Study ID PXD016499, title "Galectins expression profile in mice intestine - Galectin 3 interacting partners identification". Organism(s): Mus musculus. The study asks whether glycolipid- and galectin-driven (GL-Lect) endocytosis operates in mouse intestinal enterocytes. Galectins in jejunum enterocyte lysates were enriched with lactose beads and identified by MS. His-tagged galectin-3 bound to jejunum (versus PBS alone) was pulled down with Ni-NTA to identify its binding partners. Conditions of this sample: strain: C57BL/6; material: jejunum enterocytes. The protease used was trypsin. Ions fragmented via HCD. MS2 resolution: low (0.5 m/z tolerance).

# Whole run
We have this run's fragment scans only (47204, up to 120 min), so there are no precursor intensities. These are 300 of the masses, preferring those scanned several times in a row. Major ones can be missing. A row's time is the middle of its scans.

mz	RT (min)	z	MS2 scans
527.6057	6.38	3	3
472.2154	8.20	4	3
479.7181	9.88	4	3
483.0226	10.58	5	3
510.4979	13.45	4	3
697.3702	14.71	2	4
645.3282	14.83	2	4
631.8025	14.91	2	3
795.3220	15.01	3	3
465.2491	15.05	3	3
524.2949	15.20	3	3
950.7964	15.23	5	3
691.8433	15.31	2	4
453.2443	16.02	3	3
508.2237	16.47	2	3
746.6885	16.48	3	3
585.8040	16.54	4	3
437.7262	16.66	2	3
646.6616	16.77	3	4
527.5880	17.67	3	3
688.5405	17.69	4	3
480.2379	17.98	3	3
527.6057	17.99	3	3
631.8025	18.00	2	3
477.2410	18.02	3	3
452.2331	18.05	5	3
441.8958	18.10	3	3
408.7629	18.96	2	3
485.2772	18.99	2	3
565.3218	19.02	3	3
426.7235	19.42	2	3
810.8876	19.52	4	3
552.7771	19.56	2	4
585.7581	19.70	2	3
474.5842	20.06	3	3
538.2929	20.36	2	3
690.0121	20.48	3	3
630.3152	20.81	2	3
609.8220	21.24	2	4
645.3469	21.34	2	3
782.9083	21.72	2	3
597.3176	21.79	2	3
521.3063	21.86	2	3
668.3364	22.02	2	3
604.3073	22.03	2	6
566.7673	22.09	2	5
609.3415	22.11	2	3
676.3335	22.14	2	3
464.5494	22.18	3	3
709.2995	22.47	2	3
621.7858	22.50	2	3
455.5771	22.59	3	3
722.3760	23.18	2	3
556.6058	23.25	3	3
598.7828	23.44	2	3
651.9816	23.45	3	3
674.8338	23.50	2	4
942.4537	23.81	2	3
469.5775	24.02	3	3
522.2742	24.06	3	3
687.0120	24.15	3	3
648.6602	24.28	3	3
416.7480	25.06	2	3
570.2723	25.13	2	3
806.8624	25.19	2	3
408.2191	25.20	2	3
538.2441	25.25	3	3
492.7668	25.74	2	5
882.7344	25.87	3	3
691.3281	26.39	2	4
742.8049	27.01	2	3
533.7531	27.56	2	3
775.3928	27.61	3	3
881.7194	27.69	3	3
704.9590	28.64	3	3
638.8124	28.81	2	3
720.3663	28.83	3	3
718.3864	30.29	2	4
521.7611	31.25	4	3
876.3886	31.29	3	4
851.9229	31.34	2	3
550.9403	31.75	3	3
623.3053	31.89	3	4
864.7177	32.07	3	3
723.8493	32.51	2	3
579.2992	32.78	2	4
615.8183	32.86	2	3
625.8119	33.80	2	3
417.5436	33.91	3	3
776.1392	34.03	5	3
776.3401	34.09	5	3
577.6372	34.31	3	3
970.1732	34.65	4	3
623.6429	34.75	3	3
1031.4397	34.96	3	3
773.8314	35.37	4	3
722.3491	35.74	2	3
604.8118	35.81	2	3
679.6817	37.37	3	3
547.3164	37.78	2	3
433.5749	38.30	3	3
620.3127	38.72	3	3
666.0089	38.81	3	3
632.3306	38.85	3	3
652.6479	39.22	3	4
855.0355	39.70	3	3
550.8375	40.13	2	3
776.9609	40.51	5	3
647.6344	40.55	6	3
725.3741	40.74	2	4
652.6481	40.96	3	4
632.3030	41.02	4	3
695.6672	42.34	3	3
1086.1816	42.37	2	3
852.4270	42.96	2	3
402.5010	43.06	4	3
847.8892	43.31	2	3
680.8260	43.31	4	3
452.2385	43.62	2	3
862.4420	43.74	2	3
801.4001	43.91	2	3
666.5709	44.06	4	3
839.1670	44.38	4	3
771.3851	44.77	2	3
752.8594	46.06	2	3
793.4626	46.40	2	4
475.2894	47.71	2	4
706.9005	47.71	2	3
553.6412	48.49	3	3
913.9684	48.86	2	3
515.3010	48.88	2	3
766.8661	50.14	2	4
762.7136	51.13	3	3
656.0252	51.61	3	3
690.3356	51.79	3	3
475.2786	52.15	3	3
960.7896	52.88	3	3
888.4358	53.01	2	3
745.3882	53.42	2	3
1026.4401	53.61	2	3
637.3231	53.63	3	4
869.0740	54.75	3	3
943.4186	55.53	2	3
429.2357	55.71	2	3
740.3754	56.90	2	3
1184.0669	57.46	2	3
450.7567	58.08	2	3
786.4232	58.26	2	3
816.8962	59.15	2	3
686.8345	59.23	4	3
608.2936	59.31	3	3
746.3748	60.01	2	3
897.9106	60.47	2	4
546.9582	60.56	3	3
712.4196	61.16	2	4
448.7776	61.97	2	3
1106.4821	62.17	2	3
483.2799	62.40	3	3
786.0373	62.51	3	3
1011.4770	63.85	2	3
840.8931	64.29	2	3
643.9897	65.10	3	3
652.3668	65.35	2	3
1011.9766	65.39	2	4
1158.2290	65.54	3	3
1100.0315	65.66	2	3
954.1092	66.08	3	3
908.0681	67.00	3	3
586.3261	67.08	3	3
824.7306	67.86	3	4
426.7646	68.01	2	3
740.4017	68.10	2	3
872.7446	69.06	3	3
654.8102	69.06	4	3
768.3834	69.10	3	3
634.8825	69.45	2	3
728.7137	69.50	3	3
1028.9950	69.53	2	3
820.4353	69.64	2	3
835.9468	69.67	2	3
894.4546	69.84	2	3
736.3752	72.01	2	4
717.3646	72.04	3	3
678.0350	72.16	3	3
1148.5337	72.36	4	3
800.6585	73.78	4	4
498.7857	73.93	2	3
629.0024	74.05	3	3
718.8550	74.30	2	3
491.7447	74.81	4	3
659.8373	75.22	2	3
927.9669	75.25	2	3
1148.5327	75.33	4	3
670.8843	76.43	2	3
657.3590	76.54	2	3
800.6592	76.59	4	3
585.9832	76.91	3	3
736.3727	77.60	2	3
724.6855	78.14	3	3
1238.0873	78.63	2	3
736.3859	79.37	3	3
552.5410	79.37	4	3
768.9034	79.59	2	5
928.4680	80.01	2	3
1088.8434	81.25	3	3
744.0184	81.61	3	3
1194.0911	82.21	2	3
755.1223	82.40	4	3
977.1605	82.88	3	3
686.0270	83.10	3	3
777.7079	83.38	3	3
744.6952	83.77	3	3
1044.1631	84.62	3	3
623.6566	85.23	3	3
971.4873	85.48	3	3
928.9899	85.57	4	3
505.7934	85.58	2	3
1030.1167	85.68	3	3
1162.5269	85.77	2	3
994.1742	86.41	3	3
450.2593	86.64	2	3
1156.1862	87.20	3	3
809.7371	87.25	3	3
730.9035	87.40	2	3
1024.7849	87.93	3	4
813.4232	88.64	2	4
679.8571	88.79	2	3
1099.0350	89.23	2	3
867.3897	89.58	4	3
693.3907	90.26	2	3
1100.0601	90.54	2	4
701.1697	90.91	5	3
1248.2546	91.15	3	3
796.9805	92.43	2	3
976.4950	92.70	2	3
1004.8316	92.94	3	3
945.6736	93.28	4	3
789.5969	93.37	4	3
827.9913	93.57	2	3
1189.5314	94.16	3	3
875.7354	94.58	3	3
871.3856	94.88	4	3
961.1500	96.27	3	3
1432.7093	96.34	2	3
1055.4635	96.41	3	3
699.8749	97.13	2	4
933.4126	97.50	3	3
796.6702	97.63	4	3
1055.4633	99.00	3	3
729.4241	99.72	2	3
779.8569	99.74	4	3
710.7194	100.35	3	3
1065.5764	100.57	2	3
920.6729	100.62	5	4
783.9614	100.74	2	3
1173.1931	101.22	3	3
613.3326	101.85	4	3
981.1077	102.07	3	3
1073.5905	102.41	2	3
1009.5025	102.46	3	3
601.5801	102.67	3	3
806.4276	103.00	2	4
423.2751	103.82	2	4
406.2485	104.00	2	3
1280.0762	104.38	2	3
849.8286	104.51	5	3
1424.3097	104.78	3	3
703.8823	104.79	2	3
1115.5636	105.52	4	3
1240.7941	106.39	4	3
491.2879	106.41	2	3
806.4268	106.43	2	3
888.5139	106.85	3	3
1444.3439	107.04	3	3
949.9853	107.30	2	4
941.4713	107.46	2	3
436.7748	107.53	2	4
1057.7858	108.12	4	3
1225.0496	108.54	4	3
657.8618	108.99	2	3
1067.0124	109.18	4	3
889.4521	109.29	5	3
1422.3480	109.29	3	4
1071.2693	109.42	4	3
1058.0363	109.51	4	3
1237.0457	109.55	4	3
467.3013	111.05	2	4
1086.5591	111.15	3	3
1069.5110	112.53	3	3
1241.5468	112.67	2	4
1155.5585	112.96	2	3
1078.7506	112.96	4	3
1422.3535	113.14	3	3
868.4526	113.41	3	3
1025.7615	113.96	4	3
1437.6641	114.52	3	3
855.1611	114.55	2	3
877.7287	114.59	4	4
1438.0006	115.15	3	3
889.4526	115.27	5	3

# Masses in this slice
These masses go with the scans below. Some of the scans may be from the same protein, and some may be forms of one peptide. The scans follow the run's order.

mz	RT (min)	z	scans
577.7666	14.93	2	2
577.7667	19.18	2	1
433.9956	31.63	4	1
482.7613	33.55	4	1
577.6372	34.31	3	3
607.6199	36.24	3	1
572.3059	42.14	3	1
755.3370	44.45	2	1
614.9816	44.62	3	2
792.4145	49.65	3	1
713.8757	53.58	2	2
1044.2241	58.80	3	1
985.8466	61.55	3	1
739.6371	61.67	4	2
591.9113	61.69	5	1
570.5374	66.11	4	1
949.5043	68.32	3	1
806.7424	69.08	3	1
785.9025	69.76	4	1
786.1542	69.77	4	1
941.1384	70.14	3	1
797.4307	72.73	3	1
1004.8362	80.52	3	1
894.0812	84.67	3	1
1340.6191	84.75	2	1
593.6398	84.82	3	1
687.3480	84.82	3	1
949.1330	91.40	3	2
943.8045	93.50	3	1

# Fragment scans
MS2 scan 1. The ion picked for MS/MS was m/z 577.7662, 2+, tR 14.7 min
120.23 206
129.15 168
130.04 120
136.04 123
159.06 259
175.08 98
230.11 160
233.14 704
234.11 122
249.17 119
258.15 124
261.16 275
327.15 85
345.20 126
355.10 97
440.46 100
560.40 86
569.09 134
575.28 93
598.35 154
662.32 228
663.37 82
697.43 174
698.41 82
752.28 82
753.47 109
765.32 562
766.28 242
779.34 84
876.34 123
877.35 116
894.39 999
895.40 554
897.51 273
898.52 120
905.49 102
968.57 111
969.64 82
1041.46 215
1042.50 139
Explained peaks: y1 at 175.08, y5 at 575.28, y6 at 662.32, y7 at 765.32, y8 at 894.39, y9 at 1041.46, b2 at 261.16, y8-H2O at 876.34, a2 at 233.14, Imm-F at 120.23, y6+i at 663.37, y7+i at 766.28, y8+i at 895.40, y9+i at 1042.50
Top candidate: LFECSNQTGR
Est. probability: 90%

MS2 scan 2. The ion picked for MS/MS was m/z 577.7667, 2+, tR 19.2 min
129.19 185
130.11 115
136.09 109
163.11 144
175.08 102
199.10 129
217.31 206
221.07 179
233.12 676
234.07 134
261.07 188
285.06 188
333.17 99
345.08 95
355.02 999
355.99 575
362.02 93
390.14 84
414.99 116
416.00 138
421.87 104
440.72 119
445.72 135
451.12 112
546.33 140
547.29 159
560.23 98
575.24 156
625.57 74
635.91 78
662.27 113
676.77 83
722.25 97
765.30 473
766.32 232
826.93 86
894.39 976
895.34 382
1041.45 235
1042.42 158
Same precursor as scan 1, but 5 min later. Shared peaks include scan 1's b2, y1, y5, y6, y7, y8 and y9.
Explained peaks: y1 at 175.08, y3 at 333.17, y5 at 575.24, y6 at 662.27, y7 at 765.30, y8 at 894.39, y9 at 1041.45, b2 at 261.07, b3 at 390.14, a2 at 233.12, y7+i at 766.32, y8+i at 895.34, y9+i at 1042.42
Top candidate: LFECSNQTGR
Est. probability: 90%

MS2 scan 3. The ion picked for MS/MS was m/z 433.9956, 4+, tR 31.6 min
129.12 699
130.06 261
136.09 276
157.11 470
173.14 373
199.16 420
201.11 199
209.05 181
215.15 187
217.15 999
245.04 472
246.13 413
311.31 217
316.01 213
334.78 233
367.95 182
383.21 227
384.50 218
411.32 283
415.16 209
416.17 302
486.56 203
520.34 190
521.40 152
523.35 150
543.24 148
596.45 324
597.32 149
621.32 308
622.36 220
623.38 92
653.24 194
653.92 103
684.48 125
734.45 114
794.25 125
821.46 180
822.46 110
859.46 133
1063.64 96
Explained peaks: y2 at 246.13, y3 at 383.21, y4 at 520.34, y5 at 621.32, y5^2 at 311.31, y6 at 734.45, y6^2 at 367.95, y7 at 821.46, y7^2 at 411.32, y9 at 1063.64, y10^2 at 596.45, b2 at 245.04, b3 at 316.01, b4^2 at 215.15, b14^2 at 794.25, y1-H2O at 129.12, y9-H2O^2 at 523.35, a2 at 217.15, y11^2 or b6-NH3 at 653.24, y7+i at 822.46
Top candidate: DEAILKEISITHHVK
Est. probability: 99%

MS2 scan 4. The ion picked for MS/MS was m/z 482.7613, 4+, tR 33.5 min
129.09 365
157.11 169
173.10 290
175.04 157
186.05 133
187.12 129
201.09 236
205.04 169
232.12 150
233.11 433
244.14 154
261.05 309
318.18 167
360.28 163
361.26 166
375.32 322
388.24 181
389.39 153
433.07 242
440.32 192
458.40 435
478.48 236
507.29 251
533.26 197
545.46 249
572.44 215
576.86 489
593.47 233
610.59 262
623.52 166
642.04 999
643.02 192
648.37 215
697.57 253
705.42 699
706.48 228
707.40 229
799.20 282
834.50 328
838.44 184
Explained peaks: y1 at 175.04, y2 at 232.12, y3 at 360.28, y4 at 507.29, y6 at 707.40, y7 at 838.44, y8^3 at 318.18, y10^2 at 593.47, y11^2 at 642.04, y14^2 at 799.20, y14^3 at 533.26, y15^3 at 576.86, y16^3 at 610.59, b2 at 201.09, y1-H2O at 157.11, a2 at 173.10, precursor-H2O^4 at 478.48
Top candidate: VTMGKEPPHLMSIFKGR
Est. probability: 99%

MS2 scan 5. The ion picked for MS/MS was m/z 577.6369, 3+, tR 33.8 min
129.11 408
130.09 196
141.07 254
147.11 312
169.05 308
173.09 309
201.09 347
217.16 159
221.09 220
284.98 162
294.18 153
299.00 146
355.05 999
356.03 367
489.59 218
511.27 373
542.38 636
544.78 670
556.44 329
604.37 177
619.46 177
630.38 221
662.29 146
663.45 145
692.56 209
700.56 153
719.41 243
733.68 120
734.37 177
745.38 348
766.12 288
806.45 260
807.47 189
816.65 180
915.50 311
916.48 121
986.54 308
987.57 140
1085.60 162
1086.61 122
Relative to scan 4, this peptide measures about 197.13 Da lighter. Shared peaks include that scan's b2. Moved by the same mass, divided by the ion's charge: that scan's y14^2 to 700.56 (y12^2 here), y15^3 to 511.27 (y13^3 here), y16^3 to 544.78 (y14^3 here).
Explained peaks: y1 at 147.11, y2 at 294.18, y9 at 1085.60, y12^2 at 700.56, y13^2 at 766.12, y13^3 at 511.27, y14^2 at 816.65, y14^3 at 544.78, b2 at 201.09, b9^2 at 489.59, b11^2 at 619.46, b13^2 at 719.41, y1-H2O at 129.11, a2 at 173.09, y9+i at 1086.61
Top candidate: VTMGKEPPHLM(+15.99)SIFK
Est. probability: 80%
Competing matches: VTM(+15.99)GKEPPHLMSIFK - 15%

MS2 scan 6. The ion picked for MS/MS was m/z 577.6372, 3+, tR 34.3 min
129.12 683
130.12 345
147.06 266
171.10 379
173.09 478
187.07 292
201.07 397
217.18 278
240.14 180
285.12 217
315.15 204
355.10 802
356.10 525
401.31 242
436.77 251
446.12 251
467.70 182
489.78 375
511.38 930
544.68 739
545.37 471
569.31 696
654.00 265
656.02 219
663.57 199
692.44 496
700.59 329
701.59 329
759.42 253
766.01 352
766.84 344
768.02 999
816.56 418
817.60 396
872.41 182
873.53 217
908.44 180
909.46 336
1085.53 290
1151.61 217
Relative to scan 4, the neutral mass is about 197.13 Da lighter. Recurring here: scan 4's b2. Shifted by that mass, divided by the ion's charge: that scan's y14^2 to 700.59 (y12^2 here), y16^3 to 544.68 (y14^3 here).
Explained peaks: y1 at 147.06, y7^2 at 446.12, y9 at 1085.53, y12^2 at 700.59, y13^2 at 766.01, y14^2 at 816.56, y14^3 at 544.68, b2 at 201.07, y1-H2O at 129.12, y7-H2O at 873.53, b12-H2O^2 at 654.00, a2 at 173.09
Top candidate: VTMGKEPPHLM(+15.99)SIFK
Est. probability: 98%

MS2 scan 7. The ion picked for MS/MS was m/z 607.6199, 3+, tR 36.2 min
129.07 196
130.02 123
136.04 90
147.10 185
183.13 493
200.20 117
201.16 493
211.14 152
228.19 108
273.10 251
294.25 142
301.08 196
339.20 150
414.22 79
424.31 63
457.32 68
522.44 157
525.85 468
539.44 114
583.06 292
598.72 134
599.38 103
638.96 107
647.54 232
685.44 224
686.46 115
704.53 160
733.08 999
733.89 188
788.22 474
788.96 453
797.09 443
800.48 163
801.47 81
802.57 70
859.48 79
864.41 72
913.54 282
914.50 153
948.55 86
Explained peaks: y1 at 147.10, y2 at 294.25, y3 at 457.32, y6^2 at 424.31, y7 at 948.55, y8^2 at 539.44, y9^2 at 583.06, y10^2 at 647.54, y11^2 at 704.53, y12^2 at 733.08, y13^2 at 797.09, b4 at 414.22, y1-H2O at 129.07, b2-H2O at 211.14, b3-H2O at 339.20, a2 at 201.16, Imm-Y at 136.04
Top candidate: EVQGNESETFRSYFK
Est. probability: 99%

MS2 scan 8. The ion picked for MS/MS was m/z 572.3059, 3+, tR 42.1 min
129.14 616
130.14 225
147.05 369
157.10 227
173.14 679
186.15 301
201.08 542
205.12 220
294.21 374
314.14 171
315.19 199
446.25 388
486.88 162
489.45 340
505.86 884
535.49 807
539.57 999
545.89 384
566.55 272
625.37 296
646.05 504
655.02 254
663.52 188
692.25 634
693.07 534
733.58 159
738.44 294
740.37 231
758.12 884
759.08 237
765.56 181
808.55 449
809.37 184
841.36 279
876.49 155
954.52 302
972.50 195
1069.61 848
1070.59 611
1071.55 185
Relative to scan 6, the neutral mass is about 15.99 Da lighter. Shared peaks include scan 6's b2 and y1. Shifted by that mass, divided by the ion's charge: that scan's y9 to 1069.61, y12^2 to 692.25, y13^2 to 758.12, y14^2 to 808.55, y14^3 to 539.57.
Explained peaks: y1 at 147.05, y2 at 294.21, y5 at 625.37, y6 at 738.44, y8 at 972.50, y8^2 at 486.88, y9 at 1069.61, y9^2 at 535.49, y12^2 at 692.25, y13^2 at 758.12, y13^3 at 505.86, y14^2 at 808.55, y14^3 at 539.57, b2 at 201.08, b9^2 at 489.45, b10^2 at 545.89, y1-H2O at 129.14, b3-H2O at 314.14, b12-H2O^2 at 646.05, a2 at 173.14, b12^2 or y11-H2O^2 at 655.02, precursor-H2O^3 at 566.55, y9+i at 1070.59
Top candidate: VTMGKEPPHLMSIFK
Est. probability: 99%

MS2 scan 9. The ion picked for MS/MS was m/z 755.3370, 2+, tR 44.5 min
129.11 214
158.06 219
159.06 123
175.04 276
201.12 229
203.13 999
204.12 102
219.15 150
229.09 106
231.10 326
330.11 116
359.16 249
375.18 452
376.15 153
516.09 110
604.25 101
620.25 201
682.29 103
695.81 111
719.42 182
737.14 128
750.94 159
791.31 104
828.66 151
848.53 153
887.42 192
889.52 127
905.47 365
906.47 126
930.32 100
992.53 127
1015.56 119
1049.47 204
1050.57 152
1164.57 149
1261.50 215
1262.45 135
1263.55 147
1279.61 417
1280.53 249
Explained peaks: y1 at 175.04, y4 at 620.25, y5 at 719.42, y6 at 848.53, y7 at 905.47, y8 at 992.53, y9 at 1049.47, y10 at 1164.57, y11 at 1279.61, b2 at 231.10, b8 at 791.31, y1-NH3 at 158.06, y2-H2O at 375.18, y7-H2O at 887.42, y11-H2O at 1261.50, a2 at 203.13, y7+i at 906.47, y9+i at 1050.57, y11-H2O+i at 1262.45, y11+i at 1280.53
Top candidate: MVDDGSGEVQVW(+31.99)R
Est. probability: 90%

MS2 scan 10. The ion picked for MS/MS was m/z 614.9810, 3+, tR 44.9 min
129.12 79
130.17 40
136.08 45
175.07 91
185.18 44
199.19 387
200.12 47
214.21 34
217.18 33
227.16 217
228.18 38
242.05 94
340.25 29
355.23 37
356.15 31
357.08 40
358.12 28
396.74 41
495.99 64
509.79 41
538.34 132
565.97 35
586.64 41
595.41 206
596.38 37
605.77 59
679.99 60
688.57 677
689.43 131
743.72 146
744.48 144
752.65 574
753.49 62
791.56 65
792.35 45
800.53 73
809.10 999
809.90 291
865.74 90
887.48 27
Explained peaks: y1 at 175.07, y6^2 at 396.74, y8^2 at 509.79, y9^2 at 538.34, y10^2 at 595.41, y11^2 at 688.57, y12^2 at 752.65, y13^2 at 809.10, y14^2 at 865.74, b2 at 227.16, b3 at 340.25, a2 at 199.19, y12-H2O^2 or y12-NH3^2 at 743.72
Top candidate: LIIQWNGPESNRMER
Est. probability: 99%

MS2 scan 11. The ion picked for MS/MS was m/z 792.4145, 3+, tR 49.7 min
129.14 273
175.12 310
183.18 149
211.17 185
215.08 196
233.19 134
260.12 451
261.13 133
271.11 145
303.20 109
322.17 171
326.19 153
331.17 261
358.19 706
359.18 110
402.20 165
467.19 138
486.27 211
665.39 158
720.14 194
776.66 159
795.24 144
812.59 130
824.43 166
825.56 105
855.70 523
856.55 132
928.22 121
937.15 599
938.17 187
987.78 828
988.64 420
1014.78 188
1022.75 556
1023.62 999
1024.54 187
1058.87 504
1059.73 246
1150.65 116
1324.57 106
Explained peaks: y2 at 261.13, y3 at 358.19, y4 at 486.27, y9 at 1022.75, y10 at 1150.65, y13^2 at 720.14, y16^2 at 855.70, y17^2 at 937.15, y18^2 at 987.78, y20^2 at 1058.87, b2 at 129.14, b3 at 260.12, b4 at 331.17, b5 at 402.20, y17-H2O^2 at 928.22, a4 at 303.20, y14^2 or b16^2 at 776.66, y7 or b9 at 824.43, y3+i at 359.18
Top candidate: GAMAATYSALNSSKPTPQLKPIE
Est. probability: 99%

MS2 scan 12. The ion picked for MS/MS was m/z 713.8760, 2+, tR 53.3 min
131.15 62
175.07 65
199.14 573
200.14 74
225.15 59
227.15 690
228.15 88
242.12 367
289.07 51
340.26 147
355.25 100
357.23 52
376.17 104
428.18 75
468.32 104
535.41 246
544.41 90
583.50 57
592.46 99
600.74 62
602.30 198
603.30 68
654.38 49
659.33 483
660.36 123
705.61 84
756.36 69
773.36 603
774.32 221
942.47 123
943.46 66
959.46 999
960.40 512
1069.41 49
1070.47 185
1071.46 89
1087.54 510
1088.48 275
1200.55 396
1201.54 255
Compared with scan 10, this peptide measures about 416.18 Da lighter. The peaks in common include scan 10's b2, b3 and y1. Shifted by that mass, divided by the ion's charge: scan 10's y12^2 to 544.41 (y9^2 here), y13^2 to 600.74 (y10^2 here).
Explained peaks: y1 at 175.07, y2 at 289.07, y3 at 376.17, y5 at 602.30, y6 at 659.33, y7 at 773.36, y8 at 959.46, y9 at 1087.54, y9^2 at 544.41, y10 at 1200.55, y10^2 at 600.74, b2 at 227.15, b3 at 340.26, b4 at 468.32, b5 at 654.38, y7-NH3 at 756.36, y8-NH3 at 942.47, y9-H2O at 1069.41, y9-NH3 at 1070.47, y9-H2O^2 at 535.41, a2 at 199.14, y5+i at 603.30, y6+i at 660.36, y7+i at 774.32, y8-NH3+i at 943.46, y8+i at 960.40, y9-NH3+i at 1071.46, y9+i at 1088.48, y10+i at 1201.54
Top candidate: LIIQWNGPESNR
Est. probability: 99%

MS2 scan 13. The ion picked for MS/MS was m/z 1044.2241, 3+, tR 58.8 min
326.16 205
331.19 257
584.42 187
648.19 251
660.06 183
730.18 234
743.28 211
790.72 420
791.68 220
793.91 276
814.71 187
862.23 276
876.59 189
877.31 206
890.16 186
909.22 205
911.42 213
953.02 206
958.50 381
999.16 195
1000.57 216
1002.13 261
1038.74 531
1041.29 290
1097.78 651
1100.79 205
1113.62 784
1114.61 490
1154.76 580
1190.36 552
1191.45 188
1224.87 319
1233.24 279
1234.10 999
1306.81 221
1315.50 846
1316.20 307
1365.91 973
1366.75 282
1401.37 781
Compared with scan 11, the neutral mass is about 755.43 Da heavier. Shared peaks include scan 11's b4. Shifted by that mass, divided by the ion's charge: scan 11's y3 to 1113.62 (y10 here), y13^2 to 1097.78 (y20^2 here), y16^2 to 1233.24 (y23^2 here).
Explained peaks: y10 at 1113.62, y14^2 at 790.72, y20^2 at 1097.78, y23^2 at 1233.24, b4 at 331.19, b7-H2O at 648.19, b20-H2O^2 at 1000.57
Top candidate: GAMAATYSALNSSKPTPQLKPIESSILAQR
Est. probability: 60%

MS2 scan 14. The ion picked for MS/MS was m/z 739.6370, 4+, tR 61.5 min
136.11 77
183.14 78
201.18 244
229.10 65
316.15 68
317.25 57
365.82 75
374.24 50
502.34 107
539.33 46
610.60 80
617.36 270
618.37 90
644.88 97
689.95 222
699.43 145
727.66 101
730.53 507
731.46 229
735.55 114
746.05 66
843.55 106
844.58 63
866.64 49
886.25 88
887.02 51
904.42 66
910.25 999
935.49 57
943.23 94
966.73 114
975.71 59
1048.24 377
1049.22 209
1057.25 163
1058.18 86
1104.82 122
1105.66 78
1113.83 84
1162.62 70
Explained peaks: y4 at 374.24, y5 at 502.34, y6 at 617.36, y7 at 730.53, y7^2 at 365.82, y8 at 843.55, y13^2 at 746.05, y23^3 at 886.25, y24^3 at 910.25, y25^3 at 943.23, b2 at 229.10, b17^2 at 975.71, b18^2 at 1057.25, b19^2 at 1113.83, b5-H2O at 539.33, b17-H2O^2 at 966.73, b18-H2O^2 at 1048.24, b19-H2O^2 at 1104.82, a2 or b4^2 at 201.18, precursor-H2O^4 at 735.55, Imm-Y at 136.11, y6+i at 618.37, y7+i at 731.46, y8+i at 844.58
Top candidate: EVATRPLTQDLLKHEDCYILDQGGLK
Est. probability: 90%

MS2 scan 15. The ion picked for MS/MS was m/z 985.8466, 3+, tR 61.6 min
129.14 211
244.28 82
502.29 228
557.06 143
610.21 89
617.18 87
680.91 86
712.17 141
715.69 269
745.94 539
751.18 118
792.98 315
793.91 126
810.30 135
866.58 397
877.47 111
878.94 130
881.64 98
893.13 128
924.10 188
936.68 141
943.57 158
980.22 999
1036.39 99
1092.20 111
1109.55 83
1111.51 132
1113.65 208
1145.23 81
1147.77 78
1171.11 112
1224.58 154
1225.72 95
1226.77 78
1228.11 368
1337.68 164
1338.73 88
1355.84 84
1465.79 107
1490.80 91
Same neutral mass as scan 14, in a different charge state and at about the same time. Shared peaks include that scan's b19^2, y5, y6 and y13^2.
Explained peaks: y5 at 502.29, y6 at 617.18, y10 at 1109.55, y13^2 at 745.94, y14^2 at 810.30, b10 at 1111.51, b12 at 1337.68, b13 at 1465.79, b16^2 at 924.10, b19^2 at 1113.65, b21^2 at 1228.11, y1-H2O at 129.14, b14-H2O^2 at 792.98, y15^2 or b15^2 at 866.58, y11 or b11 at 1224.58, b12+i at 1338.73
Top candidate: EVATRPLTQDLLKHEDCYILDQGGLK
Est. probability: 90%

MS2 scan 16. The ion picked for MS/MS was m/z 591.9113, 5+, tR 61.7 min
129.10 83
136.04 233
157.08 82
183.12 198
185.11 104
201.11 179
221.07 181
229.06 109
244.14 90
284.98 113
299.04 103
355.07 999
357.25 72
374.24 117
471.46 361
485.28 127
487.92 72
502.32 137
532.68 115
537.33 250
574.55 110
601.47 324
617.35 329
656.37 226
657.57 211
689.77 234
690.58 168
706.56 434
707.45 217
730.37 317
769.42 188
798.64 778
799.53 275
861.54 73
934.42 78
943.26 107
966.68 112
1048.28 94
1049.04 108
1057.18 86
Same neutral mass as scan 14, at another charge and at about the same time. Shared peaks include that scan's b2, b18^2, y4, y5, y6 and y7.
Explained peaks: y4 at 374.24, y5 at 502.32, y6 at 617.35, y7 at 730.37, b2 at 229.06, b18^2 at 1057.18, b22^3 at 861.54, y1-H2O at 129.10, y4-NH3 at 357.25, y5-NH3 at 485.28, b17-H2O^2 at 966.68, b18-H2O^2 at 1048.28, a2 or b4^2 at 201.11, Imm-Y at 136.04
Top candidate: EVATRPLTQDLLKHEDCYILDQGGLK
Est. probability: 90%

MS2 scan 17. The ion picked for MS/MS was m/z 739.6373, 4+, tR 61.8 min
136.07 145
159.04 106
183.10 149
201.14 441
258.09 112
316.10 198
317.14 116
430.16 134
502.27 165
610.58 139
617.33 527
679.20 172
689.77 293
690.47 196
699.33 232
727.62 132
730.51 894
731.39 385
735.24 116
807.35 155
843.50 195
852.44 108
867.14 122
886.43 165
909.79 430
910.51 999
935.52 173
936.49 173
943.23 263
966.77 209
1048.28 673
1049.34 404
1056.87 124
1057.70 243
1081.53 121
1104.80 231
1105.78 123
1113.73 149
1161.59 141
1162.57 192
The same neutral mass as scan 16, at another charge and at about the same time. Recurring here: that scan's b18^2, y5, y6 and y7.
Explained peaks: y3^2 at 159.04, y5 at 502.27, y6 at 617.33, y7 at 730.51, y8 at 843.50, y23^3 at 886.43, y24^3 at 909.79, y25^3 at 943.23, b18^2 at 1056.87, b19^2 at 1113.73, b17-H2O^2 at 966.77, b18-H2O^2 at 1048.28, b19-H2O^2 at 1104.80, a2 at 201.14, b20-NH3^2 or b20-H2O^2 at 1161.59, precursor-H2O^4 at 735.24, Imm-Y at 136.07, y7+i at 731.39
Top candidate: EVATRPLTQDLLKHEDCYILDQGGLK
Est. probability: 90%

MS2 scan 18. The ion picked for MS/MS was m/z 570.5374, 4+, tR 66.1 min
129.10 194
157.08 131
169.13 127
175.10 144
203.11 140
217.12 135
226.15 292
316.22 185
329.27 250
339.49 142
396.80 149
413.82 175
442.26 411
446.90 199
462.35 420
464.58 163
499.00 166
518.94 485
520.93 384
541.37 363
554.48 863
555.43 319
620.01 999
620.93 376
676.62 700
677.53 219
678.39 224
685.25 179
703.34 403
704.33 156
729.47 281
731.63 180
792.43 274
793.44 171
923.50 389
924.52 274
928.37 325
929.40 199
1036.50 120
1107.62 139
Explained peaks: y1 at 175.10, y3 at 329.27, y4 at 442.26, y5 at 541.37, y6 at 678.39, y7 at 792.43, y7^2 at 396.80, y8 at 923.50, y8^2 at 462.35, y9 at 1036.50, y9^2 at 518.94, y10 at 1107.62, y10^2 at 554.48, y11^2 at 620.01, y11^3 at 413.82, y12^2 at 676.62, b7 at 703.34, b9 at 928.37, b9^2 at 464.58, y1-H2O at 157.08, b2-H2O at 169.13, b7-H2O at 685.25, b7+i at 704.33, y7+i at 793.44, y8+i at 924.52, b9+i at 929.40
Top candidate: GEKEGDSPQLMAIMNHVLGPR
Est. probability: 99%

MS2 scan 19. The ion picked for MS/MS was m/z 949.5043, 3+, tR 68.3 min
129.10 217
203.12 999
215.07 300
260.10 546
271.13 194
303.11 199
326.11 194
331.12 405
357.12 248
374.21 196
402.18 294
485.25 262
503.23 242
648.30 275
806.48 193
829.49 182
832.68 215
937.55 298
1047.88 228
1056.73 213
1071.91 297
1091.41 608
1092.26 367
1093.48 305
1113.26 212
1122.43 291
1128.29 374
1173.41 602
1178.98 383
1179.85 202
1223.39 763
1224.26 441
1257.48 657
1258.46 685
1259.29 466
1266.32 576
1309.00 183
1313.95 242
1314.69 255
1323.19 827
Against scan 11, this peptide measures about 471.27 Da heavier. The peaks in common include scan 11's b2, b3, b4 and b5. Moved by the same mass, divided by the ion's charge: that scan's y3 to 829.49 (y8 here), y16^2 to 1091.41 (y21^2 here), y18^2 to 1223.39 (y23^2 here).
Explained peaks: y2 at 203.12, y8 at 829.49, y20^2 at 1047.88, y21^2 at 1091.41, y23^2 at 1223.39, y24^2 at 1258.46, b2 at 129.10, b3 at 260.10, b4 at 331.12, b5 at 402.18, b6 at 503.23, b10 at 937.55, b23^2 at 1178.98, b25^2 at 1266.32, b6-H2O at 485.25, b7-H2O at 648.30, b26-H2O^2 at 1313.95, a4 at 303.11, a5 at 374.21
Top candidate: GAMAATYSALNSSKPTPQLKPIESSILA
Est. probability: 90%

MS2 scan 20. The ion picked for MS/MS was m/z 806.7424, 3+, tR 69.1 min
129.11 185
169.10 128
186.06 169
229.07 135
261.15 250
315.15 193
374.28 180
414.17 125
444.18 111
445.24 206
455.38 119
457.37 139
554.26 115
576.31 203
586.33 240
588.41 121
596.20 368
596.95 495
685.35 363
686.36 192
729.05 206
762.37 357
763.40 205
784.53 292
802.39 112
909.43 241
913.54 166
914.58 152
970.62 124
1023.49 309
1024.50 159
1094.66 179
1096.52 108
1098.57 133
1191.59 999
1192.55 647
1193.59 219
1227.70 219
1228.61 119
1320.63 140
Explained peaks: y3 at 261.15, y4 at 374.28, y5 at 445.24, y6 at 576.31, y7 at 762.37, y8 at 909.43, y8^2 at 455.38, y9 at 1023.49, y11 at 1191.59, y11^2 at 596.20, y12 at 1320.63, b5 at 586.33, b6 at 685.35, b7 at 784.53, b8 at 913.54, b8^2 at 457.37, b9 at 970.62, b10 at 1098.57, b11 at 1227.70, y1-H2O at 129.11, y2-H2O at 186.06, y20^2 or y10 at 1094.66, b6+i at 686.36, y7+i at 763.40, y9+i at 1024.50, y11+i at 1192.55, b11+i at 1228.61
Top candidate: TEKQVVVEGQEPANFWMALGGK
Est. probability: 99%

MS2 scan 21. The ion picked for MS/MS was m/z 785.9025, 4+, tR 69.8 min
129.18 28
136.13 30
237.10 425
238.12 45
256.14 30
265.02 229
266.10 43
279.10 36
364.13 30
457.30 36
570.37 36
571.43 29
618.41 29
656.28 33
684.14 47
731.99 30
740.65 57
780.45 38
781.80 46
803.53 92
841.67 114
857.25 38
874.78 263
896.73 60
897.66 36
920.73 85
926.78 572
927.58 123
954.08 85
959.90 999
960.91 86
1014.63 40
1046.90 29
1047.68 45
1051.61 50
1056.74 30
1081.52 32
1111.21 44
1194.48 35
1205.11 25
Explained peaks: y4 at 457.30, y5 at 570.37, y9 at 1051.61, y12^2 at 684.14, y13^2 at 740.65, y16^2 at 896.73, y22^3 at 803.53, y23^3 at 841.67, y24^3 at 874.78, y26^3 at 926.78, y27^3 at 959.90, b2 at 265.02, b3 at 364.13, y1-H2O at 129.18, a2 at 237.10, y8 or y26-H2O^3 at 920.73, Imm-Y at 136.13
Top candidate: TYVGVVDGEKEGDSPQLMAIMNHVLGPRK
Est. probability: 99%

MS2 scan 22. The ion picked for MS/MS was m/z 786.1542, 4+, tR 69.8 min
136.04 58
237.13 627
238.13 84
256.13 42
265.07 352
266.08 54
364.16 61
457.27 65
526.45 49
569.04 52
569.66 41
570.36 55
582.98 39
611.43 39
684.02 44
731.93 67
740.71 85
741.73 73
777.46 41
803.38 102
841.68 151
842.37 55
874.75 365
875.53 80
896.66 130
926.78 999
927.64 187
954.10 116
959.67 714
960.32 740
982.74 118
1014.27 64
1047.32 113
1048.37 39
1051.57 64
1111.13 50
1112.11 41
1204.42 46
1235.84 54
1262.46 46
Explained peaks: y4 at 457.27, y5 at 570.36, y9 at 1051.57, y9^2 at 526.45, y10^2 at 582.98, y11 at 1235.84, y12^2 at 684.02, y15^3 at 569.04, y16^2 at 896.66, y17^2 at 954.10, y18^2 at 982.74, y19^2 at 1047.32, y22^3 at 803.38, y23^3 at 841.68, y24^3 at 874.75, y26^3 at 926.78, y27^3 at 959.67, b2 at 265.07, b3 at 364.16, a2 at 237.13, y13^2 or y20^3 at 740.71, Imm-Y at 136.04
Top candidate: TYVGVVDGEKEGDSPQLMAIMNHVLGPRK with an M+1 precursor
Est. probability: 99%

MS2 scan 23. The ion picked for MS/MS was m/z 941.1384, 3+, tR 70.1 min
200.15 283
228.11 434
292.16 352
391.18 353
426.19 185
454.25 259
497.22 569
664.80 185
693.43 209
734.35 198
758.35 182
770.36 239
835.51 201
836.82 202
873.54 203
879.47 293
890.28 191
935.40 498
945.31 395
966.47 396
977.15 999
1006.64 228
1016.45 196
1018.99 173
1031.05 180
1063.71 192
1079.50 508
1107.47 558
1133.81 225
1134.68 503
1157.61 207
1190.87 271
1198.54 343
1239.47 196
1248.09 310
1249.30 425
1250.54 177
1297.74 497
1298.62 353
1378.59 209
Explained peaks: y6 at 693.43, y10 at 1006.64, y12 at 1190.87, y18^2 at 977.15, y22^2 at 1198.54, y23^2 at 1248.09, y24^2 at 1297.74, b2 at 228.11, b4 at 426.19, b9 at 966.47, a2 at 200.15, b13-H2O^2 or b13-NH3^2 at 734.35, precursor-H2O^3 at 935.40
Top candidate: QVVVEGQEPANFWM(+15.99)ALGGKAPYANTK
Est. probability: 90%

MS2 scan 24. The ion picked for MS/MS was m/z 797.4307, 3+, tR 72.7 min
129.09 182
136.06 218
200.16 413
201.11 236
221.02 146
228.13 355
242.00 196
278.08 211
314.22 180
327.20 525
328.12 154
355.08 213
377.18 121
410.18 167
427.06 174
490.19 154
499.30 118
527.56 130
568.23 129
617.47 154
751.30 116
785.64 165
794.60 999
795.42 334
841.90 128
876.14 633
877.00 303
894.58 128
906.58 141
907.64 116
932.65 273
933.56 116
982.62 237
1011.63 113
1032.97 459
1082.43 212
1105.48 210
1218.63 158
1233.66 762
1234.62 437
Explained peaks: y7 at 906.58, y10 at 1233.66, y10^2 at 617.47, y14^2 at 794.60, y15^2 at 876.14, y16^2 at 932.65, y18^2 at 1032.97, y19^2 at 1082.43, b2 at 228.13, b3 at 327.20, b5 at 527.56, y1-H2O at 129.09, b4-H2O at 410.18, a2 at 200.16, a5 at 499.30, y14-H2O^2 or b7-H2O at 785.64, Imm-Y at 136.06, y10+i at 1234.62
Top candidate: NLVTVLYPSGIPDDQLQAYRK
Est. probability: 90%

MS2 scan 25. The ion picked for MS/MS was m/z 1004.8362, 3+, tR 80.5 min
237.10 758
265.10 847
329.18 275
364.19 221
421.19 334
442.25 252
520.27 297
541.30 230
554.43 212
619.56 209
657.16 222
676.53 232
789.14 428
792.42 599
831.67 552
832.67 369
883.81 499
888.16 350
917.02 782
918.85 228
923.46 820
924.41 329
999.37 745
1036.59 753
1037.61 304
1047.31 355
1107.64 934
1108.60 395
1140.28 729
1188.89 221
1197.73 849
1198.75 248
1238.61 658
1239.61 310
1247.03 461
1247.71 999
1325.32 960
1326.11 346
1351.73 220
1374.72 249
Against scan 21, the neutral mass is about 128.09 Da lighter. The peaks in common include that scan's b2 and b3. Moved by the same mass, divided by the ion's charge: that scan's y4 to 329.18 (y3 here), y5 to 442.25 (y4 here), y9 to 923.46 (y8 here), y13^2 to 676.53 (y12^2 here), y26^3 to 883.81 (y25^3 here).
Explained peaks: y3 at 329.18, y4 at 442.25, y5 at 541.30, y7 at 792.42, y8 at 923.46, y9 at 1036.59, y10 at 1107.64, y10^2 at 554.43, y11 at 1238.61, y12 at 1351.73, y12^2 at 676.53, y14^2 at 789.14, y17^2 at 918.85, y19^2 at 1047.31, y21^2 at 1140.28, y22^2 at 1197.73, y23^2 at 1247.03, y25^2 at 1325.32, y25^3 at 883.81, y26^2 at 1374.72, y26^3 at 917.02, b2 at 265.10, b3 at 364.19, b4 at 421.19, b5 at 520.27, b17^2 at 888.16, a2 at 237.10, y22-H2O^2 or y22-NH3^2 at 1188.89, y8+i at 924.41, y9+i at 1037.61, y10+i at 1108.60, y11+i at 1239.61
Top candidate: TYVGVVDGEKEGDSPQLMAIMNHVLGPR
Est. probability: 99%

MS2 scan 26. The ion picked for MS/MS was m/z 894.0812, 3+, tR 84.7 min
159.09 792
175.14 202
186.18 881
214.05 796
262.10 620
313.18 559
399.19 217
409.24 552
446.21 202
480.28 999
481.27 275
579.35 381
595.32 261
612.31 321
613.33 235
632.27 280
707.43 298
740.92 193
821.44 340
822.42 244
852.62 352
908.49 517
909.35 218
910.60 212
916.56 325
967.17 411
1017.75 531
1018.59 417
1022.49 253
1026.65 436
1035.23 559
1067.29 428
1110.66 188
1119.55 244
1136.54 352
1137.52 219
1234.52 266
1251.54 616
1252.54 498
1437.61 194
Explained peaks: y1 at 175.14, y2 at 262.10, y3 at 409.24, y4 at 480.28, y5 at 579.35, y6 at 707.43, y7 at 821.44, y8 at 908.49, y9 at 1022.49, y10 at 1136.54, y11 at 1251.54, y12 at 1437.61, y17^2 at 1035.23, b2 at 214.05, b3 at 313.18, b6 at 612.31, y10-NH3 at 1119.55, b6-NH3 at 595.32, a2 at 186.18, a4 at 399.19, y21^2 or y11-NH3 at 1234.52, Imm-W at 159.09, y4+i at 481.27, y8+i at 909.35, y10+i at 1137.52, y11+i at 1252.54
Top candidate: NVVNGQPFSNWWDNNSNQVAFSR
Est. probability: 99%

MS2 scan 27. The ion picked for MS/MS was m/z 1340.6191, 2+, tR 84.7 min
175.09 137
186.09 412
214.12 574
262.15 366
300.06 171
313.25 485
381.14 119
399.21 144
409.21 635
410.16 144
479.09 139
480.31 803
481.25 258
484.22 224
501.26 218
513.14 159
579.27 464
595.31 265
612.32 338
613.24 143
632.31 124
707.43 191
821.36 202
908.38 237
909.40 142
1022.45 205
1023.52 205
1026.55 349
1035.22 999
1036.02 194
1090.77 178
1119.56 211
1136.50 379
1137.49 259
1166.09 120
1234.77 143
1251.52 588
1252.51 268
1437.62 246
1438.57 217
Same neutral mass as scan 26, in a different charge state and at about the same time. The peaks in common include that scan's y6, y7, y8, y9, y10, y11, y12 and y17^2.
Explained peaks: y1 at 175.09, y2 at 262.15, y3 at 409.21, y4 at 480.31, y5 at 579.27, y6 at 707.43, y7 at 821.36, y8 at 908.38, y9 at 1022.45, y10 at 1136.50, y11 at 1251.52, y12 at 1437.62, y17^2 at 1035.22, b2 at 214.12, b3 at 313.25, b5 at 484.22, b6 at 612.32, y10-NH3 at 1119.56, b6-NH3 at 595.31, a2 at 186.09, a4 at 399.21, y4+i at 481.25, b6+i at 613.24, y8+i at 909.40, y10+i at 1137.49, y11+i at 1252.51, y12+i at 1438.57
Top candidate: NVVNGQPFSNWWDNNSNQVAFSR
Est. probability: 99%

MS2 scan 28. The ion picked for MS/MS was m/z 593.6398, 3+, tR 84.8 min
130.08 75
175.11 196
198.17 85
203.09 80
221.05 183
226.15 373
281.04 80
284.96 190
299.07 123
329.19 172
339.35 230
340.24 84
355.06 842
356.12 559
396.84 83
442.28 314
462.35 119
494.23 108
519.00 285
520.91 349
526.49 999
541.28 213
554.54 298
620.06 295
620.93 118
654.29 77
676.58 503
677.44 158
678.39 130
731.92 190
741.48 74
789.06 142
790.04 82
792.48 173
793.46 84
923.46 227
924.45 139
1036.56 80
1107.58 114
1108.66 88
Compared with scan 18, the neutral mass is about 500.22 Da lighter. Shared peaks include that scan's y7^2, y8, y8^2, y9, y9^2, y10, y10^2 and y12^2. Shifted by that mass: that scan's b7 to 203.09 (b2 here).
Explained peaks: y1 at 175.11, y3 at 329.19, y4 at 442.28, y6 at 678.39, y7 at 792.48, y7^2 at 396.84, y8 at 923.46, y8^2 at 462.35, y9 at 1036.56, y9^2 at 519.00, y10 at 1107.58, y10^2 at 554.54, y12^2 at 676.58, y14^2 at 789.06, y14^3 at 526.49, b2 at 203.09, b6-H2O at 654.29, b9^2 or y13^3 at 494.23, b5 or y5 at 541.28, y11^2 or b11^2 at 620.06, y7+i at 793.46, y8+i at 924.45, y10+i at 1108.66
Top candidate: DSPQLMAIMNHVLGPR
Est. probability: 99%

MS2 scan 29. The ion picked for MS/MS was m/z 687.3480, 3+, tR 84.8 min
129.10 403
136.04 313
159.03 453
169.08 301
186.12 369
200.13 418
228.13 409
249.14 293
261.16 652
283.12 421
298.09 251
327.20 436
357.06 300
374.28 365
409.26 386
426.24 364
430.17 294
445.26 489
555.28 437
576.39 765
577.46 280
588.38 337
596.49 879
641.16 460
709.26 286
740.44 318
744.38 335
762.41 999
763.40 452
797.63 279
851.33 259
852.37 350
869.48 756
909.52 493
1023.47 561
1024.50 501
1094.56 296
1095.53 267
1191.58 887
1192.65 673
Relative to scan 20, the neutral mass is about 358.18 Da lighter. Recurring here: scan 20's y3, y4, y5, y7, y8, y9, y11 and y11^2. Moved by the same mass: scan 20's b5 to 228.13 (b2 here), b6 to 327.20 (b3 here), b7 to 426.24 (b4 here), b8 to 555.28 (b5 here), b10 to 740.44 (b7 here).
Explained peaks: y3 at 261.16, y4 at 374.28, y5 at 445.26, y7 at 762.41, y8 at 909.52, y9 at 1023.47, y10 at 1094.56, y11 at 1191.58, y11^2 at 596.49, b2 at 228.13, b3 at 327.20, b4 at 426.24, b5 at 555.28, b7 at 740.44, b8 at 869.48, y1-H2O at 129.10, y2-H2O at 186.12, y7-H2O at 744.38, b4-NH3 at 409.26, b8-H2O at 851.33, b8-NH3 at 852.37, a2 at 200.13, y6 or b11^2 at 576.39, Imm-W at 159.03, y7+i at 763.40, y11+i at 1192.65
Top candidate: QVVVEGQEPANFWMALGGK
Est. probability: 99%

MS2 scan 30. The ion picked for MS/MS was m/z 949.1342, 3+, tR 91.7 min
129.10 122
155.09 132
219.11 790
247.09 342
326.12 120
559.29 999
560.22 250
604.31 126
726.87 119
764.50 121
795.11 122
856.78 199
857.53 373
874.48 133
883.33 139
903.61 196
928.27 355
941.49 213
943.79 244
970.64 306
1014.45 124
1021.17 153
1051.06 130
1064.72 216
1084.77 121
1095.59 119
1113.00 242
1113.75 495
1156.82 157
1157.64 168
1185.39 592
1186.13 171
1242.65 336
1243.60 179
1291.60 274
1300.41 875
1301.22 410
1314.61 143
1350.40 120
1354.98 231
Explained peaks: y5 at 559.29, y14^2 at 856.78, y16^2 at 970.64, y18^2 at 1084.77, y19^2 at 1113.00, y20^2 at 1156.82, y21^2 at 1185.39, y23^2 at 1300.41, b2 at 247.09, b14^2 at 795.11, b24^2 at 1350.40, y1-H2O at 129.10, y8-NH3 at 883.33, a2 at 219.11, y5+i at 560.22
Top candidate: M(+15.99)VDDGSGEVQVWRIEDLELVPVESK
Est. probability: 90%

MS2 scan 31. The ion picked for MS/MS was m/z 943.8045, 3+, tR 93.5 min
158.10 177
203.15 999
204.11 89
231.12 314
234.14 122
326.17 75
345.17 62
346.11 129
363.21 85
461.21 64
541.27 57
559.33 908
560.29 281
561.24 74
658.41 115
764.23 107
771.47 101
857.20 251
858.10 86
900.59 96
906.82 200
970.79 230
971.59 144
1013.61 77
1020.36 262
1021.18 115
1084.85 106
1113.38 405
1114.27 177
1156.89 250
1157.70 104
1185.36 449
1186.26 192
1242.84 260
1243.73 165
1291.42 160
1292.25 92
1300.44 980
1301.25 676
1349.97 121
Against scan 30, this peptide measures about 15.99 Da lighter. The peaks in common include that scan's y5, y14^2, y16^2, y18^2, y19^2, y20^2, y21^2 and y23^2. Moved by the same mass: that scan's b2 to 231.12.
Explained peaks: y2 at 234.14, y3 at 363.21, y5 at 559.33, y6 at 658.41, y7 at 771.47, y8 at 900.59, y9 at 1013.61, y13^2 at 764.23, y14^2 at 857.20, y15^2 at 906.82, y16^2 at 970.79, y17^2 at 1020.36, y18^2 at 1084.85, y19^2 at 1113.38, y20^2 at 1156.89, y21^2 at 1185.36, y22^2 at 1242.84, y23^2 at 1300.44, y24^2 at 1349.97, b2 at 231.12, b3 at 346.11, b4 at 461.21, y3-H2O at 345.17, y5-H2O at 541.27, a2 at 203.15, y5+i at 560.29
Top candidate: MVDDGSGEVQVWRIEDLELVPVESK
Est. probability: 99%

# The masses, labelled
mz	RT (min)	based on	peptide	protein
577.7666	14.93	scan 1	LFECSNQTGR	Vil1
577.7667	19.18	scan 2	LFECSNQTGR	Vil1
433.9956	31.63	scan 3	DEAILKEISITHHVK	Rps6ka1
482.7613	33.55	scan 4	VTMGKEPPHLMSIFKGR	Vil1
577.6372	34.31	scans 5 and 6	VTMGKEPPHLM(+15.99)SIFK	Vil1
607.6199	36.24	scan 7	EVQGNESETFRSYFK	Vil1
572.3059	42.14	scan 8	VTMGKEPPHLMSIFK	Vil1
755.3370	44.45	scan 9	MVDDGSGEVQVW(+31.99)R	Vil1
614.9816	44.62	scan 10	LIIQWNGPESNRMER	Vil1
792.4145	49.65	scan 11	GAMAATYSALNSSKPTPQLKPIE	Rps6ka1
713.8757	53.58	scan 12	LIIQWNGPESNR	Vil1
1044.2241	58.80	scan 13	GAMAATYSALNSSKPTPQLKPIESSILAQR (uncertain)	Rps6ka1, if the peptide is right
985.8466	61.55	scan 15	EVATRPLTQDLLKHEDCYILDQGGLK	Vil1
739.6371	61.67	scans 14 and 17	EVATRPLTQDLLKHEDCYILDQGGLK	Vil1
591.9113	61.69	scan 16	EVATRPLTQDLLKHEDCYILDQGGLK	Vil1
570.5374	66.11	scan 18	GEKEGDSPQLMAIMNHVLGPR	Vil1
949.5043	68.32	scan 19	GAMAATYSALNSSKPTPQLKPIESSILA	Rps6ka1
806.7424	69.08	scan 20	TEKQVVVEGQEPANFWMALGGK	Vil1
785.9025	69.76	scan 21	TYVGVVDGEKEGDSPQLMAIMNHVLGPRK	Vil1
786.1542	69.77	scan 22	TYVGVVDGEKEGDSPQLMAIMNHVLGPRK with an M+1 precursor	Vil1
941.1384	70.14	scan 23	QVVVEGQEPANFWM(+15.99)ALGGKAPYANTK	Vil1
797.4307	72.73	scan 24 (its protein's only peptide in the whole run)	NLVTVLYPSGIPDDQLQAYRK	Ufsp2 (rests on one peptide)
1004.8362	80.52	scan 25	TYVGVVDGEKEGDSPQLMAIMNHVLGPR	Vil1
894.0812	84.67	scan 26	NVVNGQPFSNWWDNNSNQVAFSR	Amy2a5
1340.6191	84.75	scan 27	NVVNGQPFSNWWDNNSNQVAFSR	Amy2a5
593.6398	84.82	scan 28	DSPQLMAIMNHVLGPR	Vil1
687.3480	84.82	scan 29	QVVVEGQEPANFWMALGGK	Vil1
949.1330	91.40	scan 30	M(+15.99)VDDGSGEVQVWRIEDLELVPVESK	Vil1
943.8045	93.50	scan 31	MVDDGSGEVQVWRIEDLELVPVESK	Vil1

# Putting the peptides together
- Scans 1, 2, 4, 5, 6, 7, 8, 9, 10, 12, 14, 15, 16, 17, 18, 20, 21, 22, 23, 25, 28, 29, 30 and 31: 16 peptides of Villin-1 (Vil1, Q62468). These scans cover residues 98-112, 173-187, 206-234, 269-294, 392-416, 479-495, 580-608 and 621-630 of its 827 residues.
- Scans 3, 11 and 19: 3 peptides of Ribosomal protein S6 kinase alpha-1 (Rps6ka1, P18653). These scans cover residues 37-51 and 685-712 of its 724 residues. Scan 13 may belong here too.